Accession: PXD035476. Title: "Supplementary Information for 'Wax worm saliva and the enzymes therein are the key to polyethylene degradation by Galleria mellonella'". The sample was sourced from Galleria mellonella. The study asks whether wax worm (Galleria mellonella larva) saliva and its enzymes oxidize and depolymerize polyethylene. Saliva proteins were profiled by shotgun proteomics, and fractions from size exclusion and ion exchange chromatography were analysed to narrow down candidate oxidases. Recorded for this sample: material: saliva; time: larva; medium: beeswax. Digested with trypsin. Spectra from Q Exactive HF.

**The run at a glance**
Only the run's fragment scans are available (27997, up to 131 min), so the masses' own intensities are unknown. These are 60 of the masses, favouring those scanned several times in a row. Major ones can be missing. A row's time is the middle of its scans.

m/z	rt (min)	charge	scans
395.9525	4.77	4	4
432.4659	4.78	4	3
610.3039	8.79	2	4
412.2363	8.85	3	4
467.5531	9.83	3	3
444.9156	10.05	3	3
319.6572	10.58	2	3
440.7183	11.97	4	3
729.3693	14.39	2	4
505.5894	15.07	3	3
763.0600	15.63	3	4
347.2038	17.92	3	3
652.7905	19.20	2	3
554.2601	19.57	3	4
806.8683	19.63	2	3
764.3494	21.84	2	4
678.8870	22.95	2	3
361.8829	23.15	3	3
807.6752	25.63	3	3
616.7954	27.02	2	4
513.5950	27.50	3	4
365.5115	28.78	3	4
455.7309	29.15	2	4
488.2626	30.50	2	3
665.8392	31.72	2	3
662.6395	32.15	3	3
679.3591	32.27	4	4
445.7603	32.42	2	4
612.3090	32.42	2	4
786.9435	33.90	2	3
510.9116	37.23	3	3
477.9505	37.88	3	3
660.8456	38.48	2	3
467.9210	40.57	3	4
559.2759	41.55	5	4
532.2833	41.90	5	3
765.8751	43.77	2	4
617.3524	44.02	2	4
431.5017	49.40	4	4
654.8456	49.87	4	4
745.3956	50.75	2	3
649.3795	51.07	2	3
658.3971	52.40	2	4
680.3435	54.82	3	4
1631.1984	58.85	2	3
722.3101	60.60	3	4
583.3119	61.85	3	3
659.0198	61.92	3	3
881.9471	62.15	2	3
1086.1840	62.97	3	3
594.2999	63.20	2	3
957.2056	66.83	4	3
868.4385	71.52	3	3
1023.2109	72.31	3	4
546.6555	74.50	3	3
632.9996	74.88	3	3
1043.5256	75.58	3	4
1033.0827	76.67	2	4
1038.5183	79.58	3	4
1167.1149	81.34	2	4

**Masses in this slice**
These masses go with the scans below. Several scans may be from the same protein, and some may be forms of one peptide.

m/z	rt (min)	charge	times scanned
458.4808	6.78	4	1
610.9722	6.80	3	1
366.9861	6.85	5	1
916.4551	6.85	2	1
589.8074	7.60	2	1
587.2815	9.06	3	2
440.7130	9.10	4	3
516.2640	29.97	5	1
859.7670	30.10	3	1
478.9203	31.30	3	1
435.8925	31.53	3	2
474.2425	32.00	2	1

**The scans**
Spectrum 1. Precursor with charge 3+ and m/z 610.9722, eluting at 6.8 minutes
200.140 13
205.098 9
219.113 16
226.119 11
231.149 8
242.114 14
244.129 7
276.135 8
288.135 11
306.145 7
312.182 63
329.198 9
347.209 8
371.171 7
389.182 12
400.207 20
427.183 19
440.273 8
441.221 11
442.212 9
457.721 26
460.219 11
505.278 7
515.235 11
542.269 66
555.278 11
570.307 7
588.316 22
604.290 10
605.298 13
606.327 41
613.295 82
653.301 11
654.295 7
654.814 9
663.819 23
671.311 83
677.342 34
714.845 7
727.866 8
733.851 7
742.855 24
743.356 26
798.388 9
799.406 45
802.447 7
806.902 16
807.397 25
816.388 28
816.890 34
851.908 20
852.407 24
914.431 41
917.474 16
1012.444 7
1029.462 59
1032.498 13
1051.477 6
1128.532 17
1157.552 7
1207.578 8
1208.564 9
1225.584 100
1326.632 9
Peaks accounted for: 200.140 = b_2, 205.098 = internal-FG, 219.113 = internal-AF, 244.129 = internal-DK, 276.135 = internal-AFG, 288.135 = internal-FGT-H2O, 306.145 = internal-FGT, 312.182 = y_2, 329.198 = b_3-H2O, 347.209 = b_3, 400.207 = y_6(2+), 427.183 = internal-PVDD, 441.221 = y_3, 457.721 = y_7(2+), 505.278 = b_5, 515.235 = y_8(2+), 542.269 = y_4, 555.278 = internal-PVDDK, 588.316 = b_6-H2O, 604.290 = y_10-H2O(2+), 605.298 = prec-NH3(3+), 606.327 = b_6, 613.295 = y_10(2+), 653.301 = y_5-H2O, 654.814 = y_11-H2O(2+), 663.819 = y_11(2+), 671.311 = y_5, 733.851 = y_13-H2O(2+), 742.855 = y_13(2+), 743.356 = y_13(2+)+i, 799.406 = y_6, 802.447 = b_8, 816.388 = y_14(2+), 816.890 = y_14(2+)+i, 851.908 = y_15(2+), 852.407 = y_15(2+)+i, 914.431 = y_7, 917.474 = b_9, 1012.444 = y_8-NH3, 1029.462 = y_8, 1032.498 = b_10, 1128.532 = y_9, 1207.578 = y_10-H2O, 1208.564 = y_10-NH3, 1225.584 = y_10, 1326.632 = y_11
Top candidate: KAFGTTPVDDKETEHR (99%)
Source protein: Chitinase-like protein EN03 isoform X1 (LOC113519442, A0A6J1X3D8)

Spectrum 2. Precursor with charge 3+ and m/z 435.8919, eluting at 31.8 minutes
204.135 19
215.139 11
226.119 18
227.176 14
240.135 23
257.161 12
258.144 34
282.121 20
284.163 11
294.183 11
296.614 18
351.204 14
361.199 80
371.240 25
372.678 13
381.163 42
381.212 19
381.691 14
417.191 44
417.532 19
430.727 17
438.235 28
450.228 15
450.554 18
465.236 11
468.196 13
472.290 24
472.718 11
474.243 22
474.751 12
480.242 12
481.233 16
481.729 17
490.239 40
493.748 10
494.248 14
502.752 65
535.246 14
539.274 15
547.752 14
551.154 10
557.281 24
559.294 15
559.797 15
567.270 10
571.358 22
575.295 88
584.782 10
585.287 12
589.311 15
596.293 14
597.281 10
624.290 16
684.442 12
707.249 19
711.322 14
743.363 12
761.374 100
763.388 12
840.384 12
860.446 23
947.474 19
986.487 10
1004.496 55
Peaks accounted for: 204.135 = y_1, 240.135 = internal-LGS-H2O, 258.144 = internal-LGS, 284.163 = b_3-H2O, 351.204 = y_2, 372.678 = y_5-NH3(2+), 430.727 = y_6(2+), 438.235 = y_3, 465.236 = y_7-H2O(2+), 474.243 = y_7(2+), 493.748 = y_8-H2O(2+), 502.752 = y_8(2+), 557.281 = y_4-H2O, 559.294 = y_9(2+), 559.797 = y_9(2+)+i, 575.295 = y_4, 743.363 = y_5-H2O, 761.374 = y_5, 860.446 = y_6, 947.474 = y_7, 986.487 = y_8-H2O, 1004.496 = y_8
Top candidate: STLGSVWHSFK(+57.02) (55%) / STLGSVWH(+57.02)SFK (20%) / something else (25%)
The site of the modification is ambiguous.
Source protein: Chitinase-like protein EN03 isoform X1 (LOC113519442, A0A6J1X3D8), if the peptide is right

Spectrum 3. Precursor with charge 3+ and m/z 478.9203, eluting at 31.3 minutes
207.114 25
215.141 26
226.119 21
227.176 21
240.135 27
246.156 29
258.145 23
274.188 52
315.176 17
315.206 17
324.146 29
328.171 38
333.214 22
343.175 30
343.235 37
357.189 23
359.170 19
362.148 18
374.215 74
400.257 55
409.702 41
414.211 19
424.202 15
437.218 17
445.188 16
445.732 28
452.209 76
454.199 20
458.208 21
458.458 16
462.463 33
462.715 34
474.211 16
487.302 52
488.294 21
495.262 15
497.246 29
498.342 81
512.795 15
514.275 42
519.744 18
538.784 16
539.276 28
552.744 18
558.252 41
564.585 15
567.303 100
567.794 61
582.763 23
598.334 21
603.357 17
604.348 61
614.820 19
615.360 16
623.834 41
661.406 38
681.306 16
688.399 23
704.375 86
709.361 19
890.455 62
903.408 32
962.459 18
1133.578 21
Peaks accounted for: 240.135 = internal-LGS-H2O, 258.145 = internal-LGS, 315.206 = y_2-H2O, 333.214 = y_2, 437.218 = y_6-NH3(2+), 445.732 = y_6(2+), 495.262 = y_7(2+), 538.784 = y_8(2+), 558.252 = internal-WHSF, 623.834 = y_10(2+), 704.375 = y_5, 890.455 = y_6, 1133.578 = y_9
Top candidate: STLGSVWHSFK(+58.01)K (65%) / STLGSVWHSFKK(+58.01) (10%) / something else (25%)
The site of the modification is ambiguous.
Source protein: Chitinase-like protein EN03 isoform X1 (LOC113519442, A0A6J1X3D8), if the peptide is right

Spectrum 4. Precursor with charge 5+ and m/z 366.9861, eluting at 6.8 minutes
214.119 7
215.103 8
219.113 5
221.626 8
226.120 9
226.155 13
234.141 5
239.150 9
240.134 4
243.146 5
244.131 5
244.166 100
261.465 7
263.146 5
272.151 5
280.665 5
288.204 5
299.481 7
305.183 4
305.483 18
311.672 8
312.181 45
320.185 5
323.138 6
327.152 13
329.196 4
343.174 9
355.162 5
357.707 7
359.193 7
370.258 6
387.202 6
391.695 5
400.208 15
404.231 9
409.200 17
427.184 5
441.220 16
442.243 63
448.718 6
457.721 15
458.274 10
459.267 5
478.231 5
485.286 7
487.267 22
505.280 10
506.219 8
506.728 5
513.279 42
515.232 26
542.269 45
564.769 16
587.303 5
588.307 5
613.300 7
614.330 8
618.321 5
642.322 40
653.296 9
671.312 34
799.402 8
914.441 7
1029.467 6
Same neutral mass as scan 1, at another charge and at about the same time. The peaks in common include that scan's y_5, y_6, y_6(2+), y_7, y_7(2+), y_8, y_8(2+) and y_10(2+).
Peaks accounted for: 215.103 = internal-VD, 219.113 = internal-AF, 244.131 = internal-DK, 305.483 = y_7(3+), 312.181 = y_2, 327.152 = y_5-H2O(2+), 329.196 = b_3-H2O, 387.202 = b_4-NH3, 391.695 = y_6-NH3(2+), 400.208 = y_6(2+), 404.231 = b_4, 409.200 = y_10(3+), 427.184 = internal-PVDD, 441.220 = y_3, 448.718 = y_7-H2O(2+), 457.721 = y_7(2+), 487.267 = b_5-H2O, 505.280 = b_5, 506.728 = y_8-NH3(2+), 515.232 = y_8(2+), 542.269 = y_4, 564.769 = y_9(2+), 588.307 = b_6-H2O, 613.300 = y_10(2+), 653.296 = y_5-H2O, 671.312 = y_5, 799.402 = y_6, 914.441 = y_7, 1029.467 = y_8
Top candidate: KAFGTTPVDDKETEHR (99%)
Source protein: Chitinase-like protein EN03 isoform X1 (LOC113519442, A0A6J1X3D8)
Likely also present: VRADAEVDPK [z=3] - 244.166 = y_2, 359.193 = y_3, 442.243 = b_4, 513.279 = b_5, 587.303 = y_5, 642.322 = b_6

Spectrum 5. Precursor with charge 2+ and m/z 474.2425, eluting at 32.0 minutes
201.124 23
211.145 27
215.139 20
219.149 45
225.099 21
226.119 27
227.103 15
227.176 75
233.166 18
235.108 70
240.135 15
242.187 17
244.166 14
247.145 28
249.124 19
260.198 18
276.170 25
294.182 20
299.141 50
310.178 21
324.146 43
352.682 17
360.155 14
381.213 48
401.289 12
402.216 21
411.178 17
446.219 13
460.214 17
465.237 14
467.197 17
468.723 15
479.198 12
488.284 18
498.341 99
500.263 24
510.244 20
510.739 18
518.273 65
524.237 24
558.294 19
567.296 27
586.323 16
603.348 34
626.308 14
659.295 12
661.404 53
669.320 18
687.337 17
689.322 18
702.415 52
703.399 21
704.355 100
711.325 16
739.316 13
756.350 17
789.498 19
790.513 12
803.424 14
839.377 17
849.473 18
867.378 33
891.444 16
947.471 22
Peaks accounted for: 226.119 = b_3-H2O, 276.170 = y_2-H2O, 294.182 = y_2, 352.682 = y_5(2+), 381.213 = y_3, 402.216 = y_6(2+), 411.178 = internal-WHS, 465.237 = prec-H2O(2+), 500.263 = y_4-H2O, 518.273 = y_4, 704.355 = y_5, 803.424 = y_6
Top candidate: GSVWHSFK (99%)
Source protein: Chitinase-like protein EN03 isoform X1 (LOC113519442, A0A6J1X3D8)

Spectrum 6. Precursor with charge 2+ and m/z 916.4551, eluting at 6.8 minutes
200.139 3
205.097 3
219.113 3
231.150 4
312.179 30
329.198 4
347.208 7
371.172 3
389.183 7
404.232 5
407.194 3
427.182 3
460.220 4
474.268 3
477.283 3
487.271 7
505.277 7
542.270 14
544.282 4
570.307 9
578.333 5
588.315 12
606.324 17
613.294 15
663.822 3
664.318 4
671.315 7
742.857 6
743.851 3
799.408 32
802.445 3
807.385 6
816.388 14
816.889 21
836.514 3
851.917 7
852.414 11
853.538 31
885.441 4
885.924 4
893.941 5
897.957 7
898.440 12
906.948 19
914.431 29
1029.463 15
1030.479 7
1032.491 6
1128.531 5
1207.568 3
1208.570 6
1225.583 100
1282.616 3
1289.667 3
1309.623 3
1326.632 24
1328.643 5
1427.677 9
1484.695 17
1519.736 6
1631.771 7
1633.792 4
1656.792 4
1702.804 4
Peaks accounted for: 200.139 = b_2, 205.097 = internal-FG, 219.113 = internal-AF, 312.179 = y_2, 329.198 = b_3-H2O, 347.208 = b_3, 404.232 = b_4, 407.194 = internal-FGTT, 427.182 = internal-PVDD, 477.283 = a_5, 487.271 = b_5-H2O, 505.277 = b_5, 542.270 = y_4, 578.333 = a_6, 588.315 = b_6-H2O, 606.324 = b_6, 613.294 = y_10(2+), 663.822 = y_11(2+), 664.318 = y_11(2+)+i, 671.315 = y_5, 742.857 = y_13(2+), 799.408 = y_6, 802.445 = b_8, 807.385 = y_14-H2O(2+), 816.388 = y_14(2+), 816.889 = y_14(2+)+i, 851.917 = y_15(2+), 852.414 = y_15(2+)+i, 906.948 = prec-H2O(2+), 914.431 = y_7, 1029.463 = y_8, 1032.491 = b_10, 1128.531 = y_9, 1207.568 = y_10-H2O, 1208.570 = y_10-NH3, 1225.583 = y_10, 1309.623 = y_11-NH3, 1326.632 = y_11, 1427.677 = y_12, 1484.695 = y_13, 1519.736 = b_14, 1631.771 = y_14, 1656.792 = b_15, 1702.804 = y_15
Top candidate: KAFGTTPVDDKETEHR via the M+1 peak (99%)
Source protein: Chitinase-like protein EN03 isoform X1 (LOC113519442, A0A6J1X3D8)

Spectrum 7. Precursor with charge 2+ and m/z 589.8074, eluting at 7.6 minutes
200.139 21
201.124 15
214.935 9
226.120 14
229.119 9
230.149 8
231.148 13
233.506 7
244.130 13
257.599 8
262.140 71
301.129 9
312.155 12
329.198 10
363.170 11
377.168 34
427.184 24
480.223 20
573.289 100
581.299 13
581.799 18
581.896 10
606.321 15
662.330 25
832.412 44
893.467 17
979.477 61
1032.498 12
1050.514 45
Compared with scan 1, the neutral mass is about 652.29 Da lighter. Recurring here: that scan's b_2, b_6 and b_10. Shifted by that mass: that scan's y_7 to 262.140 (y_2 here), y_8 to 377.168 (y_3 here), y_10 to 573.289 (y_5 here).
Peaks accounted for: 200.139 = b_2, 244.130 = y_2-H2O, 262.140 = y_2, 312.155 = internal-PVD, 329.198 = b_3-H2O, 377.168 = y_3, 427.184 = internal-PVDD, 573.289 = y_5, 581.299 = prec-NH3(2+), 581.799 = prec-NH3(2+)+i, 606.321 = b_6, 832.412 = y_8, 979.477 = y_9, 1032.498 = b_10, 1050.514 = y_10
Top candidate: KAFGTTPVDDK (99%)
Source protein: Chitinase-like protein EN03 isoform X1 (LOC113519442, A0A6J1X3D8)

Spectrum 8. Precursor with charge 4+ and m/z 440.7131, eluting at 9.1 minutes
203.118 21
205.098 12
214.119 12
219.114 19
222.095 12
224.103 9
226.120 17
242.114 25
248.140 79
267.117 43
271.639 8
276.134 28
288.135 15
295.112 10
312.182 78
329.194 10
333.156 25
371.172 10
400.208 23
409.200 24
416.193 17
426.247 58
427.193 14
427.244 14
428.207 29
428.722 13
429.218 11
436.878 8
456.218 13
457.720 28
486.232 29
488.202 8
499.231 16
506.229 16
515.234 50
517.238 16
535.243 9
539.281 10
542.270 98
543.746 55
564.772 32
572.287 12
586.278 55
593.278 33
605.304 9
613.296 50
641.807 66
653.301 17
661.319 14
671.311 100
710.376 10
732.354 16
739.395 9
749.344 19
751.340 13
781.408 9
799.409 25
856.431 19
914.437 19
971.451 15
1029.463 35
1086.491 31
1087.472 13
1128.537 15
Peaks accounted for: none
Top candidate: not identified

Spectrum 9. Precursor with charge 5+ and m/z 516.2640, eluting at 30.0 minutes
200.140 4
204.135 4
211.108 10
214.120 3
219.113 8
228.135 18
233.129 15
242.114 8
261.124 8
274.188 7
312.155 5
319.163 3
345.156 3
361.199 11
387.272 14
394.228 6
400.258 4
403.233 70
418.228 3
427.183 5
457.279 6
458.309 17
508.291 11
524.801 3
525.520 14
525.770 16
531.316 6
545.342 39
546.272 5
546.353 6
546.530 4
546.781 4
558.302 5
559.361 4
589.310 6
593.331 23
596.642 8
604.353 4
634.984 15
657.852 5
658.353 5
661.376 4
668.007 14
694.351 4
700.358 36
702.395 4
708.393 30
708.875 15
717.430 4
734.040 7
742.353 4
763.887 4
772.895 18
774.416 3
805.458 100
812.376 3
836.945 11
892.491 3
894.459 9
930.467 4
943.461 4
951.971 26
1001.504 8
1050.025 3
Peaks accounted for: 219.113 = b_2, 274.188 = y_2, 312.155 = internal-PVD, 387.272 = y_3, 427.183 = internal-PVDD, 458.309 = y_4, 524.801 = y_9(2+), 558.302 = y_14(3+), 559.361 = y_5, 593.331 = y_10(2+), 596.642 = y_15(3+), 634.984 = y_16(3+), 657.852 = y_11(2+), 658.353 = y_11(2+)+i, 668.007 = y_17(3+), 700.358 = y_18(3+), 734.040 = y_19(3+), 763.887 = y_13-H2O(2+), 772.895 = y_13(2+), 836.945 = y_14(2+), 892.491 = y_8, 894.459 = y_15(2+), 943.461 = y_16-NH3(2+), 951.971 = y_16(2+), 1001.504 = y_17(2+), 1050.025 = y_18(2+)
Top candidate: AFGTTPVDDKETEHREGFTALVR via the M+1 peak (99%)
Source protein: Chitinase-like protein EN03 isoform X1 (LOC113519442, A0A6J1X3D8)

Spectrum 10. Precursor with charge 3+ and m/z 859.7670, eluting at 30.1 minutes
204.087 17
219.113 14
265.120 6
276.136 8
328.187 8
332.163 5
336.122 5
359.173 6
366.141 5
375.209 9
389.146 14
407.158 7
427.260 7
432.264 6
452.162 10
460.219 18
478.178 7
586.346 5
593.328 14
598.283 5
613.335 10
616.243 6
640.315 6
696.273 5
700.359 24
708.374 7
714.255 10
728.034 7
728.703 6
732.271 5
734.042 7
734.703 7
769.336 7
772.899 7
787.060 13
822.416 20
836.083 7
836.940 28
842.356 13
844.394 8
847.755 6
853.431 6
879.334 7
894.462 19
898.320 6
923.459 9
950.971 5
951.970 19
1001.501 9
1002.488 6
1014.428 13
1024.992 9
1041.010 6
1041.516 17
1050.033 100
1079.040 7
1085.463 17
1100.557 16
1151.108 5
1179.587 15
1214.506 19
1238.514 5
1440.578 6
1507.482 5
Peaks accounted for: 219.113 = b_2, 276.136 = b_3, 359.173 = b_4-H2O, 460.219 = b_5-H2O, 593.328 = y_10(2+), 708.374 = y_12(2+), 772.899 = y_13(2+), 836.940 = y_14(2+), 853.431 = prec-H2O(3+), 894.462 = y_15(2+), 951.970 = y_16(2+), 1001.501 = y_17(2+), 1041.010 = y_18-H2O(2+), 1041.516 = y_18-NH3(2+), 1050.033 = y_18(2+), 1100.557 = y_19(2+), 1179.587 = y_21(2+)
Top candidate: AFGTTPVDDKETEHREGFTALVR via the M+1 peak (99%)
Source protein: Chitinase-like protein EN03 isoform X1 (LOC113519442, A0A6J1X3D8)

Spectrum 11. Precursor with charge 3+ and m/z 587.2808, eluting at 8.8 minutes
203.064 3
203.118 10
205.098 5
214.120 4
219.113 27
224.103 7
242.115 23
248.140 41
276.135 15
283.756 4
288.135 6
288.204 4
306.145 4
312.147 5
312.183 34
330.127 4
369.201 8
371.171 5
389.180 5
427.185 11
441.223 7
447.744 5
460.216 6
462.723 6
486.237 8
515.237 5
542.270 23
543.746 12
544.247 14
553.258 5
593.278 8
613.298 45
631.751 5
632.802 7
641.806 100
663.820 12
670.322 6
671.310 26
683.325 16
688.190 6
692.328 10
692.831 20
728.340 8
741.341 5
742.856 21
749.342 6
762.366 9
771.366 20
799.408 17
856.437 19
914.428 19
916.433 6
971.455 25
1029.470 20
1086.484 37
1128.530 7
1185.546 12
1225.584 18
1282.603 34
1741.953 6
Peaks accounted for: 205.098 = internal-FG, 219.113 = b_2, 248.140 = a_3, 276.135 = b_3, 288.135 = internal-FGT-H2O, 306.145 = internal-FGT, 441.223 = y_3, 460.216 = b_5-H2O, 486.237 = y_7(2+), 542.270 = y_4, 543.746 = y_8(2+), 544.247 = y_8(2+)+i, 593.278 = y_9(2+), 632.802 = y_10-H2O(2+), 641.806 = y_10(2+), 671.310 = y_5, 683.325 = y_11-H2O(2+), 692.328 = y_11(2+), 741.341 = internal-PVDD(+57.02)KE, 742.856 = y_12(2+), 762.366 = y_13-H2O(2+), 771.366 = y_13(2+), 799.408 = y_6, 971.455 = y_7, 1086.484 = y_8, 1185.546 = y_9, 1282.603 = y_10
Top candidate: AFGTTPVDD(+57.02)KETEHR (35%) / AFGTTPVDDK(+57.02)ETEHR (35%) / something else (30%)
The site of the modification is ambiguous.
Source protein: Chitinase-like protein EN03 isoform X1 (LOC113519442, A0A6J1X3D8), if the peptide is right

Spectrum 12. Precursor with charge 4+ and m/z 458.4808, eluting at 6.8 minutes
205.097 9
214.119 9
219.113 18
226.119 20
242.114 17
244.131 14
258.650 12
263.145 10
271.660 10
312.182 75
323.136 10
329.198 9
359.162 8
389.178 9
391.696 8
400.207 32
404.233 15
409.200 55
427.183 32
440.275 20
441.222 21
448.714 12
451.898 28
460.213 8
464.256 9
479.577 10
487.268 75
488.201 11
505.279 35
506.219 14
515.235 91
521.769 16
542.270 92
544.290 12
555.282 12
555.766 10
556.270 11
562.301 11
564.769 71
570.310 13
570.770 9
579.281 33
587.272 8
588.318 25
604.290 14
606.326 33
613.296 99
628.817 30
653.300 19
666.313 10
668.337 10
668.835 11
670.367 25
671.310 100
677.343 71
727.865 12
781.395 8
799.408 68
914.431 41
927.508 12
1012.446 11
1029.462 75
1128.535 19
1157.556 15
Same neutral mass as scan 4, in a different charge state and at about the same time. The peaks in common include scan 4's y_6, y_6(2+), y_7, y_8, y_8(2+), y_9(2+), y_10(2+) and y_10(3+).
Peaks accounted for: 205.097 = internal-FG, 219.113 = internal-AF, 244.131 = internal-DK, 312.182 = y_2, 329.198 = b_3-H2O, 391.696 = y_6-NH3(2+), 400.207 = y_6(2+), 404.233 = b_4, 409.200 = y_10(3+), 427.183 = internal-PVDD, 441.222 = y_3, 448.714 = y_7-H2O(2+), 487.268 = b_5-H2O, 488.201 = internal-DDKE, 505.279 = b_5, 515.235 = y_8(2+), 542.270 = y_4, 555.282 = internal-PVDDK, 555.766 = y_9-H2O(2+), 556.270 = y_9-H2O(2+)+i, 564.769 = y_9(2+), 588.318 = b_6-H2O, 604.290 = y_10-H2O(2+), 606.326 = b_6, 613.296 = y_10(2+), 653.300 = y_5-H2O, 671.310 = y_5, 781.395 = y_6-H2O, 799.408 = y_6, 914.431 = y_7, 1029.462 = y_8, 1128.535 = y_9
Top candidate: KAFGTTPVDDKETEHR (99%)
Source protein: Chitinase-like protein EN03 isoform X1 (LOC113519442, A0A6J1X3D8)

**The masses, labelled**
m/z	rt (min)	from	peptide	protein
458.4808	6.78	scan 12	KAFGTTPVDDKETEHR	Chitinase-like protein EN03 isoform X1 (A0A6J1X3D8)
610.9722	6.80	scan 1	KAFGTTPVDDKETEHR	Chitinase-like protein EN03 isoform X1 (A0A6J1X3D8)
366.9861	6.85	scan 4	KAFGTTPVDDKETEHR	Chitinase-like protein EN03 isoform X1 (A0A6J1X3D8)
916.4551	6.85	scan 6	KAFGTTPVDDKETEHR via the M+1 peak	Chitinase-like protein EN03 isoform X1 (A0A6J1X3D8)
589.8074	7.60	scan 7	KAFGTTPVDDK	Chitinase-like protein EN03 isoform X1 (A0A6J1X3D8)
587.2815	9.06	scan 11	AFGTTPVDD(+57.02)KETEHR (only a guess)	Chitinase-like protein EN03 isoform X1 (A0A6J1X3D8), if the peptide is right
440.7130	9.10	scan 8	not assigned	-
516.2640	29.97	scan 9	AFGTTPVDDKETEHREGFTALVR via the M+1 peak	Chitinase-like protein EN03 isoform X1 (A0A6J1X3D8)
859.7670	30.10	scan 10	AFGTTPVDDKETEHREGFTALVR via the M+1 peak	Chitinase-like protein EN03 isoform X1 (A0A6J1X3D8)
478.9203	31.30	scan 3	STLGSVWHSFK(+58.01)K (uncertain)	Chitinase-like protein EN03 isoform X1 (A0A6J1X3D8), if the peptide is right
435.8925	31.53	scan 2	STLGSVWHSFK(+57.02) (uncertain)	Chitinase-like protein EN03 isoform X1 (A0A6J1X3D8), if the peptide is right
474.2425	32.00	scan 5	GSVWHSFK	Chitinase-like protein EN03 isoform X1 (A0A6J1X3D8)

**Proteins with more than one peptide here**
- Scans 1, 4, 5, 6, 7, 9, 10 and 12: 4 peptides of Chitinase-like protein EN03 isoform X1 (LOC113519442, A0A6J1X3D8). These scans cover residues 173-204 of its 443 residues. Scans 2, 3 and 11 may belong here too.